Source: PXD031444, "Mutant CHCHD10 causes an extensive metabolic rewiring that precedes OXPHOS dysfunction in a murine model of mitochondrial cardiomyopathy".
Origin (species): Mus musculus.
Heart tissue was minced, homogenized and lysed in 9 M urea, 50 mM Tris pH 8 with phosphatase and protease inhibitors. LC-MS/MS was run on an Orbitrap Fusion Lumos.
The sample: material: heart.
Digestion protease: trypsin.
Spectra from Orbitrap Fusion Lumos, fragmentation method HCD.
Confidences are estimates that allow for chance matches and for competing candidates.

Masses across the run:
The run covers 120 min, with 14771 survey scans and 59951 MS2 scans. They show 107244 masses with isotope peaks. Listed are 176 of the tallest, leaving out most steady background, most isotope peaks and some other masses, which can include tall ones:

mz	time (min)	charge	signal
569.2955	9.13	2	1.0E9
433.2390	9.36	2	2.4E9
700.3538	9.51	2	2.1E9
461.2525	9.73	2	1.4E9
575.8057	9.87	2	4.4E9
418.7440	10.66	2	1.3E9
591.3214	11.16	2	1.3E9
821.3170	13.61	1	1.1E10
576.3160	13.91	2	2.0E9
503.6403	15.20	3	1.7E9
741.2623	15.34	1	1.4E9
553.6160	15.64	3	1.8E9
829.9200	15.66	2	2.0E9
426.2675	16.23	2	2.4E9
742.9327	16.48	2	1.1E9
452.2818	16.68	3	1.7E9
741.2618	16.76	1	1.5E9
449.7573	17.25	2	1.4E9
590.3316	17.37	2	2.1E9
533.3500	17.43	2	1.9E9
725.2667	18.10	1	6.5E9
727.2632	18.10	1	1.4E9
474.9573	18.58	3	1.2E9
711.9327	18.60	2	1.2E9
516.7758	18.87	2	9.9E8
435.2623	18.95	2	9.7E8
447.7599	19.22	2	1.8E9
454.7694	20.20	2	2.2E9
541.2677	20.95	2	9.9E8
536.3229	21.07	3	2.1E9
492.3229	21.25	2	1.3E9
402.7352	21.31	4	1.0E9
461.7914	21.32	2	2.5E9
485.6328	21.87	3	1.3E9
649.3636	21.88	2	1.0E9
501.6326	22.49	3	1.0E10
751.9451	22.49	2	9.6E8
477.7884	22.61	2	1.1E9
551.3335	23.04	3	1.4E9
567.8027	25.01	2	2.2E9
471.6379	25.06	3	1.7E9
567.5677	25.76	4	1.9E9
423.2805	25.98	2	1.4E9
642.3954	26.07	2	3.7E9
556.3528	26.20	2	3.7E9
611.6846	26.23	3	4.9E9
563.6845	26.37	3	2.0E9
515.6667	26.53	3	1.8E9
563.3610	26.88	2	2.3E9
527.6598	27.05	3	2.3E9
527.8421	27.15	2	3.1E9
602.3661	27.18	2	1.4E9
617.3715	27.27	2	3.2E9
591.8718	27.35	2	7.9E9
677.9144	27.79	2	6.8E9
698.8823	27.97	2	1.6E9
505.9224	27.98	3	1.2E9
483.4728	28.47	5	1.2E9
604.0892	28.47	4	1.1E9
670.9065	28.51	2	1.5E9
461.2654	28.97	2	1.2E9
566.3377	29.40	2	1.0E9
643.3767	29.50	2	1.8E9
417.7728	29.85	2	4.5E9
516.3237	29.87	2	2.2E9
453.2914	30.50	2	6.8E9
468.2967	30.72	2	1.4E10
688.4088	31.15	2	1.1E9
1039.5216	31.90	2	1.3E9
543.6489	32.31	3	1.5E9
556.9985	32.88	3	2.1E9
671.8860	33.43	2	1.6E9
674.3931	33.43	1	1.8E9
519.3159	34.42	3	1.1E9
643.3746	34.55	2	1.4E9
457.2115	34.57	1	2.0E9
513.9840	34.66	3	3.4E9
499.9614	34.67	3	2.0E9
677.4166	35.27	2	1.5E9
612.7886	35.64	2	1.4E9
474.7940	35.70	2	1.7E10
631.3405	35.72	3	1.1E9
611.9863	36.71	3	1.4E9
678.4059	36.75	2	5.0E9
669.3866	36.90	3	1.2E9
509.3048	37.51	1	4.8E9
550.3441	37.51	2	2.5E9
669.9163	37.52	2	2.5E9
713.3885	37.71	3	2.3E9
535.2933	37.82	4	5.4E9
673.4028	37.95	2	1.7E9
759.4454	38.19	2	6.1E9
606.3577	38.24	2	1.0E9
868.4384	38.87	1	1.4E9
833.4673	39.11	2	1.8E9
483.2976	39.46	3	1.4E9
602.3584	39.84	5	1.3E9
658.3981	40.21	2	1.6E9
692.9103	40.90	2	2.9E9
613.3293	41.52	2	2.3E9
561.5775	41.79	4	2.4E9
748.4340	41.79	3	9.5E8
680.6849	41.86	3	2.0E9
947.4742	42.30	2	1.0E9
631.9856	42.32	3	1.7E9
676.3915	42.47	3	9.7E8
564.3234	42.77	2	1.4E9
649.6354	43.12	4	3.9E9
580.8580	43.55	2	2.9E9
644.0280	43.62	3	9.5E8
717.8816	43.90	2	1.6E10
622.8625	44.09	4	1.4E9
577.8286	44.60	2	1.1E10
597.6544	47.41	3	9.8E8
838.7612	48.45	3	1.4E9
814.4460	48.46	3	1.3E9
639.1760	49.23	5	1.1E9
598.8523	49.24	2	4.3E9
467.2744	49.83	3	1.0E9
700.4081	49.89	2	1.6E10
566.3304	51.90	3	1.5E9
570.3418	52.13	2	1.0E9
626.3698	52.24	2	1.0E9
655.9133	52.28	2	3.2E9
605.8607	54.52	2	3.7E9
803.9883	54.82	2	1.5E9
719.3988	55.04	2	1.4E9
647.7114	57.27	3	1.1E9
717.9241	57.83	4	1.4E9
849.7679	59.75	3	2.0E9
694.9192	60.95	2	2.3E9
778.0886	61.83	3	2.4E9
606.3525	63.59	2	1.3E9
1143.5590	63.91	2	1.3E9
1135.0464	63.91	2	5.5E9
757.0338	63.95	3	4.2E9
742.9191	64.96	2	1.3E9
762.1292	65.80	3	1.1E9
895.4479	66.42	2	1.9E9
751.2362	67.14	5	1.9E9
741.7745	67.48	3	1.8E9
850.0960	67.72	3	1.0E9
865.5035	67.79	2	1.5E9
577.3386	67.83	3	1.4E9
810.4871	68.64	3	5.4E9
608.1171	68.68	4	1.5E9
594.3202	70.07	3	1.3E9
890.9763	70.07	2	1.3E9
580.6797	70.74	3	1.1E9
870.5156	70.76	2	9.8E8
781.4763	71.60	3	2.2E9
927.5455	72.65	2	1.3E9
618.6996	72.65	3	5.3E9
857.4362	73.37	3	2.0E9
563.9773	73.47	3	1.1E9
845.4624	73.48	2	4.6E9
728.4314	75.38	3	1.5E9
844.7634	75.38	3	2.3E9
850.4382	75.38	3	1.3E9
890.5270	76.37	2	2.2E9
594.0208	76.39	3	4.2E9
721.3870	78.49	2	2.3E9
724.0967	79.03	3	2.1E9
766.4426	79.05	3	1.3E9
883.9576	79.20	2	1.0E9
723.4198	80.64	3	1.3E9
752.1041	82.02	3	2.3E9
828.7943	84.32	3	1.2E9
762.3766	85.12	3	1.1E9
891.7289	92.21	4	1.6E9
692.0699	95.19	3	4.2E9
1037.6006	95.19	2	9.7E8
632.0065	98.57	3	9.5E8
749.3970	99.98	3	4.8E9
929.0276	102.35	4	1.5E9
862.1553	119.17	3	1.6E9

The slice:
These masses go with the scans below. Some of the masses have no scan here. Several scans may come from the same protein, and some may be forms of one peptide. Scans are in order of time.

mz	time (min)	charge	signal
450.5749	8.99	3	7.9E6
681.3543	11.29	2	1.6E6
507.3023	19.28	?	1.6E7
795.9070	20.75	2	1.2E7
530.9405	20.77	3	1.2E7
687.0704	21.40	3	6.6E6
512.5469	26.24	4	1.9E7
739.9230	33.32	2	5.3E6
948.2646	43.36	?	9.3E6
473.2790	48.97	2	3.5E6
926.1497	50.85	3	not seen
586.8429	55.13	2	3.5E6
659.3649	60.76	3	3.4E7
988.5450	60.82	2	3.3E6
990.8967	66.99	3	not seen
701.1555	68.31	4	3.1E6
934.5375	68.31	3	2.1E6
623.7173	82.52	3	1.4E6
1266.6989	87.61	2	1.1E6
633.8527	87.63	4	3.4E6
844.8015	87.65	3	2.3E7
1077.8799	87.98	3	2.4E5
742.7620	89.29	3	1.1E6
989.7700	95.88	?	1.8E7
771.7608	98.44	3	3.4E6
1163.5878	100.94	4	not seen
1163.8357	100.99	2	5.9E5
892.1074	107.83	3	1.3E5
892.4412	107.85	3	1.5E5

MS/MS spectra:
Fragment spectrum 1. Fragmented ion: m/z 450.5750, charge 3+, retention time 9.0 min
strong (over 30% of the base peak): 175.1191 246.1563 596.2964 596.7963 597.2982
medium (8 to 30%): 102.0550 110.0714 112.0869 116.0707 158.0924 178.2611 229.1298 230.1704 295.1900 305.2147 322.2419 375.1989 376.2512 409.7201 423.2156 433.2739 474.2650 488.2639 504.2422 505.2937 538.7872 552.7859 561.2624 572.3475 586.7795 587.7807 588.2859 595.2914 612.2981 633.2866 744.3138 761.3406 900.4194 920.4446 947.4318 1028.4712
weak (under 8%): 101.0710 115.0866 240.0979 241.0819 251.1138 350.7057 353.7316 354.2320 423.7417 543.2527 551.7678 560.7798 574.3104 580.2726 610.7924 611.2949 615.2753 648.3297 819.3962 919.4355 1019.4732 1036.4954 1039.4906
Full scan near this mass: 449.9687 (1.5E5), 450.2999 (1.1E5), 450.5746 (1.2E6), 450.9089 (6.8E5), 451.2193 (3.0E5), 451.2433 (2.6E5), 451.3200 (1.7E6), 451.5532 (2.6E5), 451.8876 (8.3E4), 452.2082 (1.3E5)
Peak assignments: 175.1191 y1 | 246.1563 y2 | 375.1989 y3 | 504.2422 y4 | 633.2866 y5 | 761.3406 y6 | 433.2739 b1 | 295.1900 b2^2 | 423.7417 b4^2 | 488.2639 b5^2 | 552.7859 b6^2 | 158.0924 y1-17 | 229.1298 y2-17 | 615.2753 y5-18 | 744.3138 y6-17 | 900.4194 y7-17 | 572.3475 b2-17 | 350.7057 b3-17^2 | 543.2527 internal RQEE | 101.0710 imm(Q) | 102.0550 imm(E) | 112.0869 imm(R-17) | 305.2147 cleaved tag
Suggested sequence: [TMTpro]-QRQEEEAR (99%)

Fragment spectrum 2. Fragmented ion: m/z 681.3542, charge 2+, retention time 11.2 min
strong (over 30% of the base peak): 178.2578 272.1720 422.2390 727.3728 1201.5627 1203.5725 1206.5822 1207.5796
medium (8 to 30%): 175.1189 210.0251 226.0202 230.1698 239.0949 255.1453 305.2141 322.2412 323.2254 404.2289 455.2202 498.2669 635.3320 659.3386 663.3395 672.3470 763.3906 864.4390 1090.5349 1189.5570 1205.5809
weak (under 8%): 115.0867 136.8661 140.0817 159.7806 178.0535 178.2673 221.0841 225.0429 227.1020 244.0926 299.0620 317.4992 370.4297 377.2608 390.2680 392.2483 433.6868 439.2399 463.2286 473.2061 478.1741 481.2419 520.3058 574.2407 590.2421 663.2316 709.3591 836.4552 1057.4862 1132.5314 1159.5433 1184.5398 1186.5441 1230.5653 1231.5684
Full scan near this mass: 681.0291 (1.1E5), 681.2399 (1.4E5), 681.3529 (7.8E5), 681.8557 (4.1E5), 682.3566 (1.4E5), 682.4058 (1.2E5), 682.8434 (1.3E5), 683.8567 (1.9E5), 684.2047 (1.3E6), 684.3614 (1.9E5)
Peak assignments: 175.1189 y1 | 272.1720 y2 | 498.2669 y4 | 727.3728 y6 | 392.2483 b1 | 520.3058 b2 | 635.3320 b3 | 763.3906 b4 | 864.4390 b5 | 1090.5349 b7 | 255.1453 y2-17 | 481.2419 y4-17 | 709.3591 y6-18 | 672.3470 prec-18^2 | 305.2141 cleaved tag
Suggested sequence: [TMTpro]-SQDQTPEPR (99%)

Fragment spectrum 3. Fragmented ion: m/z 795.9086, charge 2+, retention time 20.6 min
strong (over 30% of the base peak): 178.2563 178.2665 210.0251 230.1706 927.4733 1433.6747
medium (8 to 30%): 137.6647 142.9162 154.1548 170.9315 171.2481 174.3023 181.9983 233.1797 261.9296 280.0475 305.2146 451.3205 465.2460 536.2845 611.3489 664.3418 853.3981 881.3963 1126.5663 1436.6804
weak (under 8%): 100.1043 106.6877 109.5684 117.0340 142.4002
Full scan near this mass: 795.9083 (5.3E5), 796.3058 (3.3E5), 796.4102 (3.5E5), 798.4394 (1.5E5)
Peak assignments: 451.3205 y1 | 611.3489 y2 | 927.4733 y5 | 1126.5663 y7 | 465.2460 b1 | 536.2845 b2 | 664.3418 b3 | 881.3963 b5 | 853.3981 a5 | 305.2146 cleaved tag
Suggested sequence: [TMTpro]-C[Carbamidomethyl]AQGC[Carbamidomethyl]VC[Carbamidomethyl]K[TMTpro] (99%)

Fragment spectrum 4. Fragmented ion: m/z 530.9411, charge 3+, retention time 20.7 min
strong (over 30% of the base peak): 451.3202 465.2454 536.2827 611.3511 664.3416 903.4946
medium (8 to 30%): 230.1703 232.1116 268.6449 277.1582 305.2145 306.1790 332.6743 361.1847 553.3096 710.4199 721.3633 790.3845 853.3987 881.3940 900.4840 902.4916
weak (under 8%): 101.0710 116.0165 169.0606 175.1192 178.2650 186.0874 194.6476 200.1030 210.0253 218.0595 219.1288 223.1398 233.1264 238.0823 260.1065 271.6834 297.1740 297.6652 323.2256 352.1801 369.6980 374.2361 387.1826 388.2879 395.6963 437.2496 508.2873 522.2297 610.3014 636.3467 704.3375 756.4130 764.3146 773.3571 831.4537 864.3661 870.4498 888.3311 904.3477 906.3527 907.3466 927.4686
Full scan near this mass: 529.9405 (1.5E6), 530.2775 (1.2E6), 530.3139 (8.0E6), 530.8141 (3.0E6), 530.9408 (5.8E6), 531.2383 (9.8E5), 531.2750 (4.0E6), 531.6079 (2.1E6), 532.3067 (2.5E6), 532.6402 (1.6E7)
The same neutral mass as scan 3, at another charge and at about the same time. The peaks in common include that scan's b1, b2, b3, b5, y1, y2 and y5.
Peak assignments: 451.3202 y1 | 611.3511 y2 | 306.1790 y2^2 | 710.4199 y3 | 870.4498 y4 | 927.4686 y5 | 465.2454 b1 | 536.2827 b2 | 664.3416 b3 | 721.3633 b4 | 881.3940 b5 | 297.6652 y2-17^2 | 704.3375 b4-17 | 864.3661 b5-17 | 437.2496 a1 | 508.2873 a2 | 636.3467 a3 | 853.3987 a5 | 186.0874 internal QG | 200.1030 internal AQ | 218.0595 internal GC[Carbamidomethyl] | 232.1116 internal C[Carbamidomethyl]V-28 | 260.1065 internal C[Carbamidomethyl]V | 101.0710 imm(Q) | 305.2145 cleaved tag
Suggested sequence: [TMTpro]-C[Carbamidomethyl]AQGC[Carbamidomethyl]VC[Carbamidomethyl]K[TMTpro] (99%)

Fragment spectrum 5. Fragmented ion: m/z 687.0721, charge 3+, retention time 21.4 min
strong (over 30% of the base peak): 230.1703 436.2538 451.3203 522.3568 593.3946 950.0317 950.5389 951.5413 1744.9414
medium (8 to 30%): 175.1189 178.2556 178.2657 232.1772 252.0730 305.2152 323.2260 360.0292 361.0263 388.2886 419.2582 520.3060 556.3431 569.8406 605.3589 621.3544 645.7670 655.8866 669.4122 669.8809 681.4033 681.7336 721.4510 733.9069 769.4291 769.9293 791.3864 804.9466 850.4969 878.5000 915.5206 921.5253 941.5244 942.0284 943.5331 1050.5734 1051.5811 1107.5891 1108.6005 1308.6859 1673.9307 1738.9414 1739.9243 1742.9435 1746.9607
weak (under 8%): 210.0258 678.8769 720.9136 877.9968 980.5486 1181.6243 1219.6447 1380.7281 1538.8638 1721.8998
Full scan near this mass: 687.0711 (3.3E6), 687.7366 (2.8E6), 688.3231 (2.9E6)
Peak assignments: 451.3203 y1 | 522.3568 y2 | 593.3946 y3 | 721.4510 y4 | 850.4969 y5 | 921.5253 y6 | 1050.5734 y7 | 1107.5891 y8 | 419.2582 b1 | 520.3060 b2 | 569.8406 b5^2 | 605.3589 b6^2 | 669.8809 b7^2 | 733.9069 b8^2 | 769.4291 b9^2 | 804.9466 b10^2 | 305.2152 cleaved tag | 769.9293 b9^2 isotope | 1051.5811 y7 isotope | 1108.6005 y8 isotope
Suggested sequence: [TMTpro]-NTK[TMTpro]GEAEQAAK[TMTpro] (99%)

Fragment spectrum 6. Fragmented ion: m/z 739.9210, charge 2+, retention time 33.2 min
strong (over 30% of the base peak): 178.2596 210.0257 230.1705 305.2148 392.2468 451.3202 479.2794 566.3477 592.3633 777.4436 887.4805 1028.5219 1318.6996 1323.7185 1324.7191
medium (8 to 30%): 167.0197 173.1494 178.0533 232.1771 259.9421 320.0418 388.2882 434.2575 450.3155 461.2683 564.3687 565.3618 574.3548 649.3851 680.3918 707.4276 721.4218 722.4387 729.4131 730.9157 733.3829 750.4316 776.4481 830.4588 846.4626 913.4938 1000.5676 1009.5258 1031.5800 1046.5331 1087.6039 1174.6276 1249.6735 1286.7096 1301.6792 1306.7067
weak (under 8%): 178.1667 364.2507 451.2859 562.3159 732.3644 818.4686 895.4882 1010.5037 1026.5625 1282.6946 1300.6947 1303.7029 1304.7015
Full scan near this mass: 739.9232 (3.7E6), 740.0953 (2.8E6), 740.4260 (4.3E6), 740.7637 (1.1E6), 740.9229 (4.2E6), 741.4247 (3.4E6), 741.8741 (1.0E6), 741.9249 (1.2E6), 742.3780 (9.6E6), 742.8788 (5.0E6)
Peak assignments: 451.3202 y1 | 566.3477 y2 | 729.4131 y3 | 830.4588 y4 | 887.4805 y5 | 1000.5676 y6 | 1087.6039 y7 | 392.2468 b1 | 479.2794 b2 | 592.3633 b3 | 649.3851 b4 | 750.4316 b5 | 913.4938 b6 | 1028.5219 b7 | 461.2683 b2-18 | 574.3548 b3-18 | 895.4882 b6-18 | 1010.5037 b7-18 | 364.2507 a1 | 451.2859 a2 | 564.3687 a3 | 722.4387 a5 | 730.9157 prec-18^2 | 305.2148 cleaved tag
Suggested sequence: [TMTpro]-SSIGTYDK[TMTpro] (99%)

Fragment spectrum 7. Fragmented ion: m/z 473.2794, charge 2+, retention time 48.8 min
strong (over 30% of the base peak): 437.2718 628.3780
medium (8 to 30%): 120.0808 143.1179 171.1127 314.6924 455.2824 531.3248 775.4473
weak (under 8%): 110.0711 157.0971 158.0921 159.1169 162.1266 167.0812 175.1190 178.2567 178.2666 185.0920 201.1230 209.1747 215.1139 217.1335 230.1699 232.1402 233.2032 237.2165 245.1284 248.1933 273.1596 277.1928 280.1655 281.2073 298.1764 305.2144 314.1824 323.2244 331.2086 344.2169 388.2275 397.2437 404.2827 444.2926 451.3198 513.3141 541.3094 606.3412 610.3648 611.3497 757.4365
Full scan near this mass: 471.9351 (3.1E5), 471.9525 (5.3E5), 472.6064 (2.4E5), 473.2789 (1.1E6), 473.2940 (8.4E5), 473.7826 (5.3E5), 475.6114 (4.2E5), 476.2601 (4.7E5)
Peak assignments: no ion series assigned
Suggested sequence: no reliable match

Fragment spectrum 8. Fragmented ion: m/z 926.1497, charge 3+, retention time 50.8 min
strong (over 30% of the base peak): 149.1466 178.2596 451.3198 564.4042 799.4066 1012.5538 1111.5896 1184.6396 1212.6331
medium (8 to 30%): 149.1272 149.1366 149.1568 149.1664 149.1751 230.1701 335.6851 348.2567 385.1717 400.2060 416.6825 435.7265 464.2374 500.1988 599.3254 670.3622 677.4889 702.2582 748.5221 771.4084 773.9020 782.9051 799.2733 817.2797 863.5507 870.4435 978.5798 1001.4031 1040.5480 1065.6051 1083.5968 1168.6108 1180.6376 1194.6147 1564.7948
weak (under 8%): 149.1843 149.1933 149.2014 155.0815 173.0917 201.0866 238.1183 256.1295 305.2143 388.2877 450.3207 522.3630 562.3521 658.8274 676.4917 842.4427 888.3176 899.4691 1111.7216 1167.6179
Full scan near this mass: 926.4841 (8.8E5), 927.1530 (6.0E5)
Peak assignments: 451.3198 y1 | 564.4042 y2 | 677.4889 y3 | 748.5221 y4 | 863.5507 y5 | 978.5798 y6 | 1065.6051 y7 | 1180.6376 y8 | 1564.7948 y12 | 782.9051 y12^2 | 599.3254 b7 | 670.3622 b8 | 335.6851 b8^2 | 799.4066 b9 | 400.2060 b9^2 | 870.4435 b10 | 435.7265 b10^2 | 464.2374 b11^2 | 1040.5480 b12 | 1111.5896 b13 | 1212.6331 b14 | 773.9020 y12-18^2 | 1194.6147 b14-18 | 771.4084 a9 | 842.4427 a10 | 1012.5538 a12 | 1083.5968 a13 | 1184.6396 a14 | 155.0815 internal PG | 173.0917 internal AT | 201.0866 internal AE | 238.1183 internal TPG-18 | 256.1295 internal TPG | 385.1717 internal PGTE | 500.1988 internal PGTED | 305.2143 cleaved tag
Suggested sequence: RAAAASAAEAGIATPGTEDSDDALLK[TMTpro] (99%)

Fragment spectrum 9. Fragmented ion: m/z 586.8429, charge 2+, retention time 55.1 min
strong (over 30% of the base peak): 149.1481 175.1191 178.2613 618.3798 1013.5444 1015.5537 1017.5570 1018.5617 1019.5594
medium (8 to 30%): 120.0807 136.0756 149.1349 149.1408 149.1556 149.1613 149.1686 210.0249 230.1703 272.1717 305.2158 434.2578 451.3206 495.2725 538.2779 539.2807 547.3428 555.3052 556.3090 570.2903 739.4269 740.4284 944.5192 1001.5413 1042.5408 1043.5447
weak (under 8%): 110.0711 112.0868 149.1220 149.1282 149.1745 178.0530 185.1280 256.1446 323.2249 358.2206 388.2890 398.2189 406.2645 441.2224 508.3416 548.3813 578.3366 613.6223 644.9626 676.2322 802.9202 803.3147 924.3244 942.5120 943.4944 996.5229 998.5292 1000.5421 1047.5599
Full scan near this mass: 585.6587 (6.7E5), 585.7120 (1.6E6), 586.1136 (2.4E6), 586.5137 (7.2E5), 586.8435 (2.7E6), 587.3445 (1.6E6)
Peak assignments: no ion series assigned
Suggested sequence: no reliable match

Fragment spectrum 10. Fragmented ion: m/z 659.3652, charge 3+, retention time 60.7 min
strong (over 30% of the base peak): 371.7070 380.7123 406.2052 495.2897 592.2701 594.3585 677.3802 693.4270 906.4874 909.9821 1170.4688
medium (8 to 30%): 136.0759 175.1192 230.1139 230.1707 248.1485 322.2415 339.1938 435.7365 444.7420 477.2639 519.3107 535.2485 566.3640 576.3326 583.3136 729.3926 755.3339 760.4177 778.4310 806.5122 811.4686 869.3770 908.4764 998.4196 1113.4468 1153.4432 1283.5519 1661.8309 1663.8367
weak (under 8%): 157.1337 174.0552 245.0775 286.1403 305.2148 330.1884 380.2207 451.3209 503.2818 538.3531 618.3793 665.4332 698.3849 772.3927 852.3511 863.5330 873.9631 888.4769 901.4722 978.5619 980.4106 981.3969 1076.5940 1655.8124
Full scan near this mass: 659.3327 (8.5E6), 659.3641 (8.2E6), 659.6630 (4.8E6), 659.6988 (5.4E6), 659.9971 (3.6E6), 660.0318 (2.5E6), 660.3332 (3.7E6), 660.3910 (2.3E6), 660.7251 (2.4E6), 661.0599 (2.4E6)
Peak assignments: 451.3209 y1 | 538.3531 y2 | 698.3849 y3 | 811.4686 y4 | 729.3926 y9^2 | 519.3107 b2 | 618.3793 b3 | 583.3136 b7^2 | 908.4764 y5-18 | 305.2148 cleaved tag
Suggested sequence: [TMTpro]-VDVFREDLC[Carbamidomethyl]SK[TMTpro] (90%)

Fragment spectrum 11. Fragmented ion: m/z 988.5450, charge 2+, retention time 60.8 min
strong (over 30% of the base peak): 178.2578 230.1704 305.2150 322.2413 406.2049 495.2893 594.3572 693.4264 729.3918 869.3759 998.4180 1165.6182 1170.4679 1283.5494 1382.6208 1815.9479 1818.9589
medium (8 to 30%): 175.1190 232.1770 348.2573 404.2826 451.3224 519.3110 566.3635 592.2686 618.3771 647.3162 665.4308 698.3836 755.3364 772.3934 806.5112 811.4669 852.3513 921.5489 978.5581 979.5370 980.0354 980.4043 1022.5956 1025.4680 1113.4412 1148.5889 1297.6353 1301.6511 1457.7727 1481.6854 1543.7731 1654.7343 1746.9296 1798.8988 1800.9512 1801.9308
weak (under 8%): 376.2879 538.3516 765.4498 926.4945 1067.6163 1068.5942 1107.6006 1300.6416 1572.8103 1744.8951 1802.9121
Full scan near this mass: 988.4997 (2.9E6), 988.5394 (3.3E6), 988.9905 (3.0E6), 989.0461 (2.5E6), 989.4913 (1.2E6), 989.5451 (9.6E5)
Same neutral mass as scan 10, at another charge and at about the same time. The peaks in common include scan 10's b2, b3, y1, y2, y3, y4 and y9^2.
Peak assignments: 451.3224 y1 | 538.3516 y2 | 698.3836 y3 | 811.4669 y4 | 926.4945 y5 | 1457.7727 y9 | 729.3918 y9^2 | 1572.8103 y10 | 404.2826 b1 | 519.3110 b2 | 618.3771 b3 | 765.4498 b4 | 921.5489 b5 | 1165.6182 b7 | 1148.5889 b7-17 | 376.2879 a1 | 979.5370 prec-18^2 | 980.0354 prec-17^2 | 305.2150 cleaved tag
Suggested sequence: [TMTpro]-VDVFREDLC[Carbamidomethyl]SK[TMTpro] (99%)

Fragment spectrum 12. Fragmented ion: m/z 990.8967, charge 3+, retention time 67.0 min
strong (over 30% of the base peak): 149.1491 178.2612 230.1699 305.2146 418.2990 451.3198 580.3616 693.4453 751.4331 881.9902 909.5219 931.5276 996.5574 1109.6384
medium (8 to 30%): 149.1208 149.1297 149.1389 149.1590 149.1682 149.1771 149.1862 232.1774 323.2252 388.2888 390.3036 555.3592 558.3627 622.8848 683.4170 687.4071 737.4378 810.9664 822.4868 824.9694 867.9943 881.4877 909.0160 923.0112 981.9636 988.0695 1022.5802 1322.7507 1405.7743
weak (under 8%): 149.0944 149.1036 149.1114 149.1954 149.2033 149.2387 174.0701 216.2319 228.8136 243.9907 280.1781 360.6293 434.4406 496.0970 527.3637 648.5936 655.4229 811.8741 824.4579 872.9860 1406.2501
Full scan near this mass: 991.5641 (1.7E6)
Peak assignments: 451.3198 y1 | 580.3616 y2 | 693.4453 y3 | 822.4868 y4 | 909.5219 y5 | 996.5574 y6 | 1109.6384 y7 | 1322.7507 y9 | 418.2990 b1 | 555.3592 b2 | 683.4170 b3 | 558.3627 b4^2 | 622.8848 b5^2 | 687.4071 b6^2 | 751.4331 b7^2 | 824.9694 b8^2 | 881.9902 b9^2 | 931.5276 b10^2 | 988.0695 b11^2 | 872.9860 b9-18^2 | 923.0112 b10-17^2 | 1022.5802 b12-18^2 | 390.3036 a1 | 527.3637 a2 | 655.4229 a3 | 305.2146 cleaved tag
Suggested sequence: [TMTpro]-LHQK[TMTpro]EEQFNVLSSELEK[TMTpro] (99%)

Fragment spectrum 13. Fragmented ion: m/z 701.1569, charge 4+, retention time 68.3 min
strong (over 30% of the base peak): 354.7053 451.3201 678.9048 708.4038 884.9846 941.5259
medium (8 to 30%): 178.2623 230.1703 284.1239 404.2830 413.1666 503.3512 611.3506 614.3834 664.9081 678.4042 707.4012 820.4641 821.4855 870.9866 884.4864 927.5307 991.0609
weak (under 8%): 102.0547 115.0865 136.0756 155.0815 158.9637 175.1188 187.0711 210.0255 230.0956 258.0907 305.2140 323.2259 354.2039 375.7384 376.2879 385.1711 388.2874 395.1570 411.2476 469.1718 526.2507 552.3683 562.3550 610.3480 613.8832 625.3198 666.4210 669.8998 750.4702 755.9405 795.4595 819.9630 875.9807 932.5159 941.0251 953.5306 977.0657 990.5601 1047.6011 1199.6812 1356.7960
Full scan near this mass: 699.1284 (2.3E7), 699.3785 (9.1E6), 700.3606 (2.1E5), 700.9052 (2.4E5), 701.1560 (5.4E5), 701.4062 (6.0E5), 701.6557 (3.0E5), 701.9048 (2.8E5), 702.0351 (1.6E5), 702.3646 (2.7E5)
Peak assignments: 451.3201 y1 | 611.3506 y2 | 708.4038 y3 | 354.7053 y3^2 | 821.4855 y4 | 411.2476 y4^2 | 404.2830 b1 | 503.3512 b2 | 666.4210 b3 | 795.4595 b4 | 614.3834 b5^2 | 1356.7960 b6 | 678.9048 b6^2 | 755.9405 b8^2 | 820.4641 b9^2 | 884.9846 b10^2 | 941.5259 b11^2 | 991.0609 b12^2 | 1047.6011 b13^2 | 669.8998 b6-18^2 | 875.9807 b10-18^2 | 932.5159 b11-18^2 | 376.2879 a1 | 155.0815 internal PG | 187.0711 internal GE | 230.0956 internal PC[Carbamidomethyl]-28 | 258.0907 internal PC[Carbamidomethyl] | 284.1239 internal EPG | 413.1666 internal EPGE | 526.2507 internal PGEEL | 562.3550 internal EK[TMTpro] | 625.3198 internal PGEELV | 102.0547 imm(E) | 136.0756 imm(Y) | 305.2140 cleaved tag
Suggested sequence: [TMTpro]-VVYEK[TMTpro]EPGEELVIPC[Carbamidomethyl]K[TMTpro] (99%)

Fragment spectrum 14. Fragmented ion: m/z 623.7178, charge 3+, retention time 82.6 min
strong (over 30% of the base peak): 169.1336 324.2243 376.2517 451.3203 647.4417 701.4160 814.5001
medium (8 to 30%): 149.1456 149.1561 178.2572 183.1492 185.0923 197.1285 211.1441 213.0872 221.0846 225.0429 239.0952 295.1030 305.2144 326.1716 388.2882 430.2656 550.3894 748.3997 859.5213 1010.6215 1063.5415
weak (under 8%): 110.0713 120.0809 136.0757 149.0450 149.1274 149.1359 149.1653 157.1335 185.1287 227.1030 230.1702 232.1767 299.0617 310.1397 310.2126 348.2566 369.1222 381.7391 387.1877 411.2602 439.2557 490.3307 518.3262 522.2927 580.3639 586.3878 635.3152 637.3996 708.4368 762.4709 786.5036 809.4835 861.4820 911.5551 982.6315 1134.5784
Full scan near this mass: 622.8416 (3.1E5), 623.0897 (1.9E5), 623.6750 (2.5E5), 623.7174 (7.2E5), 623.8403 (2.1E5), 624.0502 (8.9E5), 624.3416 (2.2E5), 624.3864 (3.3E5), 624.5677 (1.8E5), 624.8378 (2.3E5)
Peak assignments: 451.3203 y1 | 550.3894 y2 | 647.4417 y3 | 324.2243 y3^2 | 762.4709 y4 | 381.7391 y4^2 | 859.5213 y5 | 430.2656 y5^2 | 376.2517 b1 | 586.3878 b3 | 701.4160 b4 | 814.5001 b5 | 911.5551 b6 | 1010.6215 b7 | 348.2566 a1 | 786.5036 a5 | 982.6315 a7 | 169.1336 internal PV-28 | 183.1492 internal PL-28 | 185.0923 internal PD-28 | 197.1285 internal PV | 211.1441 internal PL | 213.0872 internal PD | 310.1397 internal PDP | 310.2126 internal IPV | 326.1716 internal PLD | 439.2557 internal PLDI | 305.2144 cleaved tag
Suggested sequence: [TMTpro]-APLDIPVPDPVK[TMTpro] (99%)

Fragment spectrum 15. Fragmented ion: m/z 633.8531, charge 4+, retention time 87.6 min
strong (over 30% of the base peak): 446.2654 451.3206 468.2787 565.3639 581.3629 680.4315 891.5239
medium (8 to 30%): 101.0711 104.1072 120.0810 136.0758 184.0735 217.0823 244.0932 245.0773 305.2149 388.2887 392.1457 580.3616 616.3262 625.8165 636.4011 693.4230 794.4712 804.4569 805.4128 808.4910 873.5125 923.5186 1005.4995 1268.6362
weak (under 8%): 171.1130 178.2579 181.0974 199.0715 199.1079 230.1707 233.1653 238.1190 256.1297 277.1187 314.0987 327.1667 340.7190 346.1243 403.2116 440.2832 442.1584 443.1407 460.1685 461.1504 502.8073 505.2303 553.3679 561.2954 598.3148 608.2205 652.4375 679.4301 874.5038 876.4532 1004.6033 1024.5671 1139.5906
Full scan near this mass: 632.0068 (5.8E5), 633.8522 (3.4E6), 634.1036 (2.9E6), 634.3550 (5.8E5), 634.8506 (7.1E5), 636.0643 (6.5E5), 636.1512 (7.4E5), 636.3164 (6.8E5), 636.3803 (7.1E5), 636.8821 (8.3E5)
Peak assignments: 451.3206 y1 | 565.3639 y2 | 636.4011 y3 | 693.4230 y4 | 794.4712 y5 | 891.5239 y6 | 446.2654 y6^2 | 1004.6033 y7 | 502.8073 y7^2 | 468.2787 b1 | 581.3629 b2 | 680.4315 b3 | 808.4910 b4 | 923.5186 b5 | 1024.5671 b6 | 1139.5906 b7 | 1268.6362 b8 | 873.5125 y6-18 | 874.5038 y6-17 | 440.2832 a1 | 553.3679 a2 | 652.4375 a3 | 171.1130 internal PT-28 | 181.0974 internal PT-18 | 199.0715 internal DT-18 | 199.1079 internal PT | 217.0823 internal DT | 238.1190 internal PTG-18 | 244.0932 internal QD | 245.0773 internal DE | 256.1297 internal PTG | 277.1187 internal EF | 327.1667 internal PTGA | 346.1243 internal TDE | 392.1457 internal DEF | 460.1685 internal QDTD | 461.1504 internal DTDE | 505.2303 internal DEFI | 101.0711 imm(Q) | 120.0810 imm(F) | 136.0758 imm(Y) | 305.2149 cleaved tag
Suggested sequence: [TMTpro]-YLVQDTDEFILPTGANK[TMTpro] (99%)

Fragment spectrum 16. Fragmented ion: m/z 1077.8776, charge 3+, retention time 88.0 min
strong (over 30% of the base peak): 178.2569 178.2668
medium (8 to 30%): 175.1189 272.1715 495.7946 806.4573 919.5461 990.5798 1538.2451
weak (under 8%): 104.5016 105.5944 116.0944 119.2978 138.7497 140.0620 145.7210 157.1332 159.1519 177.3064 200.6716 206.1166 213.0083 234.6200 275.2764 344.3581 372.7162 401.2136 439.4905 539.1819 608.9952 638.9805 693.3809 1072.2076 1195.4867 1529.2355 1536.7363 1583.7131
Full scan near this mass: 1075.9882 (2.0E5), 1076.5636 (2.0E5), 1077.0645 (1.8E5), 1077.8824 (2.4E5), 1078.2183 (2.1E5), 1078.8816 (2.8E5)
Peak assignments: 175.1189 y1 | 401.2136 y3 | 693.3809 b4 | 806.4573 b5 | 919.5461 b6 | 990.5798 b7 | 1072.2076 prec-17^3
Suggested sequence: [TMTpro]-TSAELLAVEQELAQEEEEEELRPER (90%)

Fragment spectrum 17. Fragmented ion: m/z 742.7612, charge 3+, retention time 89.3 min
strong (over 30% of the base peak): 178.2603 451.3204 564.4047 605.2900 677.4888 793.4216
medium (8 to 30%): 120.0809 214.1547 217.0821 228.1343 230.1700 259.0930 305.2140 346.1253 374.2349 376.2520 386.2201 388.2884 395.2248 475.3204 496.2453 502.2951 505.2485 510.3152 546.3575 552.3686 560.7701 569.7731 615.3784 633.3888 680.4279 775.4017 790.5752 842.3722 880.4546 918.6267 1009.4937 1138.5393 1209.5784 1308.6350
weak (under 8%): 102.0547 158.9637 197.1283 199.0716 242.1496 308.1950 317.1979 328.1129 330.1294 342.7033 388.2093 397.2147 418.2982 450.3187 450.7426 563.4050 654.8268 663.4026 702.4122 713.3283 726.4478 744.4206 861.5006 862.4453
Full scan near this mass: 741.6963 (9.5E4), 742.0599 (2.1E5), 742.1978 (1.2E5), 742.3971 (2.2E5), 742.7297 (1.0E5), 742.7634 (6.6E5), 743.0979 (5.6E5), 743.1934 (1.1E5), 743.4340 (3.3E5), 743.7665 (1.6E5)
Peak assignments: 451.3204 y1 | 564.4047 y2 | 677.4888 y3 | 790.5752 y4 | 918.6267 y5 | 376.2520 b1 | 475.3204 b2 | 546.3575 b3 | 633.3888 b4 | 793.4216 b5 | 880.4546 b6 | 1009.4937 b7 | 1138.5393 b8 | 1209.5784 b9 | 1308.6350 b10 | 615.3784 b4-18 | 862.4453 b6-18 | 199.0716 internal SE-18 | 214.1547 internal QI-28 | 217.0821 internal SE | 228.1343 internal VQ | 242.1496 internal QI | 259.0930 internal EE | 328.1129 internal SEE-18 | 330.1294 internal EEA | 346.1253 internal SEE | 102.0547 imm(E) | 305.2140 cleaved tag
Suggested sequence: [TMTpro]-AVASC[Carbamidomethyl]SEEAVQILLK[TMTpro] (99%)

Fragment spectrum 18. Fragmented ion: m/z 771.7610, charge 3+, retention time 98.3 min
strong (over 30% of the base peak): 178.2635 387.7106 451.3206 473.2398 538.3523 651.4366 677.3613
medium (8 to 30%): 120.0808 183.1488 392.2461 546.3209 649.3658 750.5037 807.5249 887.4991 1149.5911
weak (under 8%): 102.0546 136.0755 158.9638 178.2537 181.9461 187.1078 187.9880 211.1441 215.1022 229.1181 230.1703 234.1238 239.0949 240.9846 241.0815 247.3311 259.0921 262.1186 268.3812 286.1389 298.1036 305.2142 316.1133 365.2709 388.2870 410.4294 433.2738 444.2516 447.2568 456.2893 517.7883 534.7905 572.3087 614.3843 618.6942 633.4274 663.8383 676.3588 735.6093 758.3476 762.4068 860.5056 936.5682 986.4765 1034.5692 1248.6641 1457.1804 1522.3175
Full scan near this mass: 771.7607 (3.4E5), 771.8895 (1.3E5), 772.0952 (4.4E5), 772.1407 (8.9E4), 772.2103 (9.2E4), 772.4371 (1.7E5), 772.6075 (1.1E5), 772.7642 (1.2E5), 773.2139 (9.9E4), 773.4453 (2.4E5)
Peak assignments: 451.3206 y1 | 538.3523 y2 | 651.4366 y3 | 750.5037 y4 | 807.5249 y5 | 936.5682 y6 | 392.2461 b1 | 546.3209 b3 | 677.3613 b4 | 887.4991 b6 | 1034.5692 b7 | 1149.5911 b8 | 1248.6641 b9 | 633.4274 y3-18 | 649.3658 a4 | 183.1488 internal PL-28 | 187.1078 internal DV-28 | 211.1441 internal PL | 215.1022 internal DV | 229.1181 internal VE | 241.0815 internal EE-18 | 259.0921 internal EE | 286.1389 internal EGV | 298.1036 internal EEG-18 | 316.1133 internal EEG | 473.2398 internal PLFD | 572.3087 internal PLFDV | 102.0546 imm(E) | 120.0808 imm(F) | 305.2142 cleaved tag
Suggested sequence: [TMTpro]-SPGMPLFDVEEGVLSK[TMTpro] (99%)

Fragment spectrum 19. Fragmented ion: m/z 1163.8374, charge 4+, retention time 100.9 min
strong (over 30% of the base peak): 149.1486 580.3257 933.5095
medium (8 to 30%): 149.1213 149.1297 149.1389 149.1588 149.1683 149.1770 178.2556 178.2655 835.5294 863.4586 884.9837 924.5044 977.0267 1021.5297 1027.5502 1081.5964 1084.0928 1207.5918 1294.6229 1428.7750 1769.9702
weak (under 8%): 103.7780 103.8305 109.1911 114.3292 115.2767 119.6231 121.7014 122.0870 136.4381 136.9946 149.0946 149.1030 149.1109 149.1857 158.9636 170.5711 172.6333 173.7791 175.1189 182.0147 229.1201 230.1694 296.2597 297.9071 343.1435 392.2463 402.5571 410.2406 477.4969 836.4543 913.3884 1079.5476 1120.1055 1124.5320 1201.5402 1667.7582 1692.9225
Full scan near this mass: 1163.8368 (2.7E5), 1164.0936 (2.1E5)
Peak assignments: 175.1189 y1 | 835.5294 y4 | 1081.5964 y6 | 1428.7750 y9 | 836.4543 y12^2 | 884.9837 y13^2 | 933.5095 y14^2 | 977.0267 y15^2 | 1027.5502 y16^2 | 1084.0928 y17^2 | 392.2463 b1 | 580.3257 b3 | 863.4586 b5 | 1021.5297 b7 | 1207.5918 b9 | 1294.6229 b10 | 924.5044 y14-18^2 | 229.1201 internal EV
Suggested sequence: [TMTpro]-SSTPWASGESQTSGIC[Carbamidomethyl]SLEGSALTSPPGSVSFIMDEVK[TMTpro]R at M+1 (90%)

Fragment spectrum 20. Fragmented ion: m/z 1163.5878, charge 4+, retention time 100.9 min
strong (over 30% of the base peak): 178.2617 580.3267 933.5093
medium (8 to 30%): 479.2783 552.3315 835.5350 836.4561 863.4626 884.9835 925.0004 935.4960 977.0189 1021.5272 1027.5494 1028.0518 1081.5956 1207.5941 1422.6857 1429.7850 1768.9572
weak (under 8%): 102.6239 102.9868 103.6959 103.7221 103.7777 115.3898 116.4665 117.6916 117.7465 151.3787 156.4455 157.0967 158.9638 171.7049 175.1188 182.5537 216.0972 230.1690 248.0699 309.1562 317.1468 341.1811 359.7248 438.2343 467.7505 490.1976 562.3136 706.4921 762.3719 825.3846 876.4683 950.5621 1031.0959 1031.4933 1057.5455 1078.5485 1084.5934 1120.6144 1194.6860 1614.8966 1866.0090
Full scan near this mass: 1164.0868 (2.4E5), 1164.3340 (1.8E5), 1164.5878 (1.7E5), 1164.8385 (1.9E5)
Peak assignments: 175.1188 y1 | 706.4921 y3 | 835.5350 y4 | 950.5621 y5 | 1081.5956 y6 | 1194.6860 y7 | 1614.8966 y11 | 836.4561 y12^2 | 1768.9572 y13 | 884.9835 y13^2 | 1866.0090 y14 | 933.5093 y14^2 | 977.0189 y15^2 | 1027.5494 y16^2 | 479.2783 b2 | 580.3267 b3 | 863.4626 b5 | 1021.5272 b7 | 1078.5485 b8 | 1207.5941 b9 | 1422.6857 b11 | 876.4683 y13-17^2 | 925.0004 y14-17^2 | 562.3136 b3-18 | 552.3315 a3 | 216.0972 internal SQ | 248.0699 internal C[Carbamidomethyl]S | 317.1468 internal SQT | 341.1811 internal PGSV | 438.2343 internal PPGSV | 490.1976 internal C[Carbamidomethyl]SLE | 1028.0518 y16^2 isotope
Suggested sequence: [TMTpro]-SSTPWASGESQTSGIC[Carbamidomethyl]SLEGSALTSPPGSVSFIMDEVK[TMTpro]R (99%)

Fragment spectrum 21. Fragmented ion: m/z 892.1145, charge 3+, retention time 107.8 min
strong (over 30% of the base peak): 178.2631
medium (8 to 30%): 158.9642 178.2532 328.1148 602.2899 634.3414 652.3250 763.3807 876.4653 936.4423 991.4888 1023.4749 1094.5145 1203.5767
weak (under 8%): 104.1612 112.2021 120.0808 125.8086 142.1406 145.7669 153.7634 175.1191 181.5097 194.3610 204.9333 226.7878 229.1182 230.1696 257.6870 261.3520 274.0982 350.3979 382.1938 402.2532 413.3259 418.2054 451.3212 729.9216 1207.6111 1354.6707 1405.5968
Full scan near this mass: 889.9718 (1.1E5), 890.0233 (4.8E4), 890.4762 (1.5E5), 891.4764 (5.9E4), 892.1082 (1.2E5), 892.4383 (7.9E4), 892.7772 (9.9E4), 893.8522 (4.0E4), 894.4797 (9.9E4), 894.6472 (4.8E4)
Peak assignments: 175.1191 y1 | 418.2054 y3 | 936.4423 y7 | 1023.4749 y8 | 1094.5145 y9 | 1354.6707 y11 | 634.3414 b3 | 763.3807 b4 | 876.4653 b5 | 991.4888 b6 | 1203.5767 b8-18 | 120.0808 imm(F)
Suggested sequence: [TMTpro]-EAEELDETVFLASFEEINER (90%)

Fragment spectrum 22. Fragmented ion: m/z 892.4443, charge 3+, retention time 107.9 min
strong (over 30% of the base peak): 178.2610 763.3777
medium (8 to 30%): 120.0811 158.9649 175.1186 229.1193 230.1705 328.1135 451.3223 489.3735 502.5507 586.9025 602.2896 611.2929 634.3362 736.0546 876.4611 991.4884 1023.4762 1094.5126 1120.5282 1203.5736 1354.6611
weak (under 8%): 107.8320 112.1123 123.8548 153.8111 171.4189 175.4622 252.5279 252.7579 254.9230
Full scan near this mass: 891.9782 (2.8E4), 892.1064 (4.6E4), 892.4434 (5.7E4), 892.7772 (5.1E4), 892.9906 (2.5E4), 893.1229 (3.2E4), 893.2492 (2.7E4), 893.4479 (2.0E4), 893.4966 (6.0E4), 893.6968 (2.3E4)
Peak assignments: 175.1186 y1 | 1023.4762 y8 | 1094.5126 y9 | 1354.6611 y11 | 634.3362 b3 | 763.3777 b4 | 876.4611 b5 | 991.4884 b6 | 1120.5282 b7 | 1203.5736 b8-18 | 229.1193 internal LD | 120.0811 imm(F)
Suggested sequence: [TMTpro]-EAEELDETVFLASFEEINER at M+1 (90%)

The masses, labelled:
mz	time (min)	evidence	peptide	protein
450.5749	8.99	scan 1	[TMTpro]-QRQEEEAR	Psmd4
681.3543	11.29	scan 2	[TMTpro]-SQDQTPEPR	Cmya5
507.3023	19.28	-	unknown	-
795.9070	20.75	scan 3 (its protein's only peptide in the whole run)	[TMTpro]-C[Carbamidomethyl]AQGC[Carbamidomethyl]VC[Carbamidomethyl]K[TMTpro]	Mt1 (rests on one peptide)
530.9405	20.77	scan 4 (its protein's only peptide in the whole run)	[TMTpro]-C[Carbamidomethyl]AQGC[Carbamidomethyl]VC[Carbamidomethyl]K[TMTpro]	Mt1 (rests on one peptide)
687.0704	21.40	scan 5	[TMTpro]-NTK[TMTpro]GEAEQAAK[TMTpro]	Il1rap
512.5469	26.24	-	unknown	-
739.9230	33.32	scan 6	[TMTpro]-SSIGTYDK[TMTpro]	Cmya5
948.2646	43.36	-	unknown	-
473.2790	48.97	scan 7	unknown	-
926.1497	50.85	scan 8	RAAAASAAEAGIATPGTEDSDDALLK[TMTpro]	Psmd4
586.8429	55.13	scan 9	unknown	-
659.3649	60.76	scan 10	[TMTpro]-VDVFREDLC[Carbamidomethyl]SK[TMTpro]	Psme1
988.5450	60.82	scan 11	[TMTpro]-VDVFREDLC[Carbamidomethyl]SK[TMTpro]	Psme1
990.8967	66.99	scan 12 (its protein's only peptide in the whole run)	[TMTpro]-LHQK[TMTpro]EEQFNVLSSELEK[TMTpro]	Clip1 (rests on one peptide)
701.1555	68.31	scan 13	[TMTpro]-VVYEK[TMTpro]EPGEELVIPC[Carbamidomethyl]K[TMTpro]	Il1rap
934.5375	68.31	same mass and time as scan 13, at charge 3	[TMTpro]-VVYEK[TMTpro]EPGEELVIPC[Carbamidomethyl]K[TMTpro]	Il1rap
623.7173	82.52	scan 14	[TMTpro]-APLDIPVPDPVK[TMTpro]	Psme1
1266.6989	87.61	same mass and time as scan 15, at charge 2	[TMTpro]-YLVQDTDEFILPTGANK[TMTpro]	Timm23
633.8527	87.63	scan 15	[TMTpro]-YLVQDTDEFILPTGANK[TMTpro]	Timm23
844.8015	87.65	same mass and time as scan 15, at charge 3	[TMTpro]-YLVQDTDEFILPTGANK[TMTpro]	Timm23
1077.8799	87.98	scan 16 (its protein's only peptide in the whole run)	[TMTpro]-TSAELLAVEQELAQEEEEEELRPER	Wwc2 (rests on one peptide)
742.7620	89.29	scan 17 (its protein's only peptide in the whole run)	[TMTpro]-AVASC[Carbamidomethyl]SEEAVQILLK[TMTpro]	Ankrd28 (rests on one peptide)
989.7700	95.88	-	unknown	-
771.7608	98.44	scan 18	[TMTpro]-SPGMPLFDVEEGVLSK[TMTpro]	Cmya5
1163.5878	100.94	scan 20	[TMTpro]-SSTPWASGESQTSGIC[Carbamidomethyl]SLEGSALTSPPGSVSFIMDEVK[TMTpro]R	Cmya5
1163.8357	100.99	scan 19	[TMTpro]-SSTPWASGESQTSGIC[Carbamidomethyl]SLEGSALTSPPGSVSFIMDEVK[TMTpro]R at M+1	Cmya5
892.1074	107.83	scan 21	[TMTpro]-EAEELDETVFLASFEEINER	Cmya5
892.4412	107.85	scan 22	[TMTpro]-EAEELDETVFLASFEEINER at M+1	Cmya5

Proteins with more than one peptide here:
- Scans 1 and 8: 2 peptides of 26S proteasome non-ATPase regulatory subunit 4 (Psmd4, O35226). These scans cover residues 229-262 of its 376 residues.
- Scans 2, 6, 18, 19, 20, 21 and 22: 5 peptides of Cardiomyopathy-associated protein 5 (Cmya5, Q70KF4). These scans cover residues 92-130, 184-191, 1396-1404, 2830-2845 and 3315-3334 of its 3739 residues.
- Scans 5 and 13: 2 peptides of Interleukin-1 receptor accessory protein (Il1rap, Q61730). These scans cover residues 252-267 and 336-346 of its 570 residues.
- Scans 10, 11 and 14: 2 peptides of Proteasome activator complex subunit 1 (Psme1, P97371). These scans cover residues 14-24 and 59-70 of its 249 residues.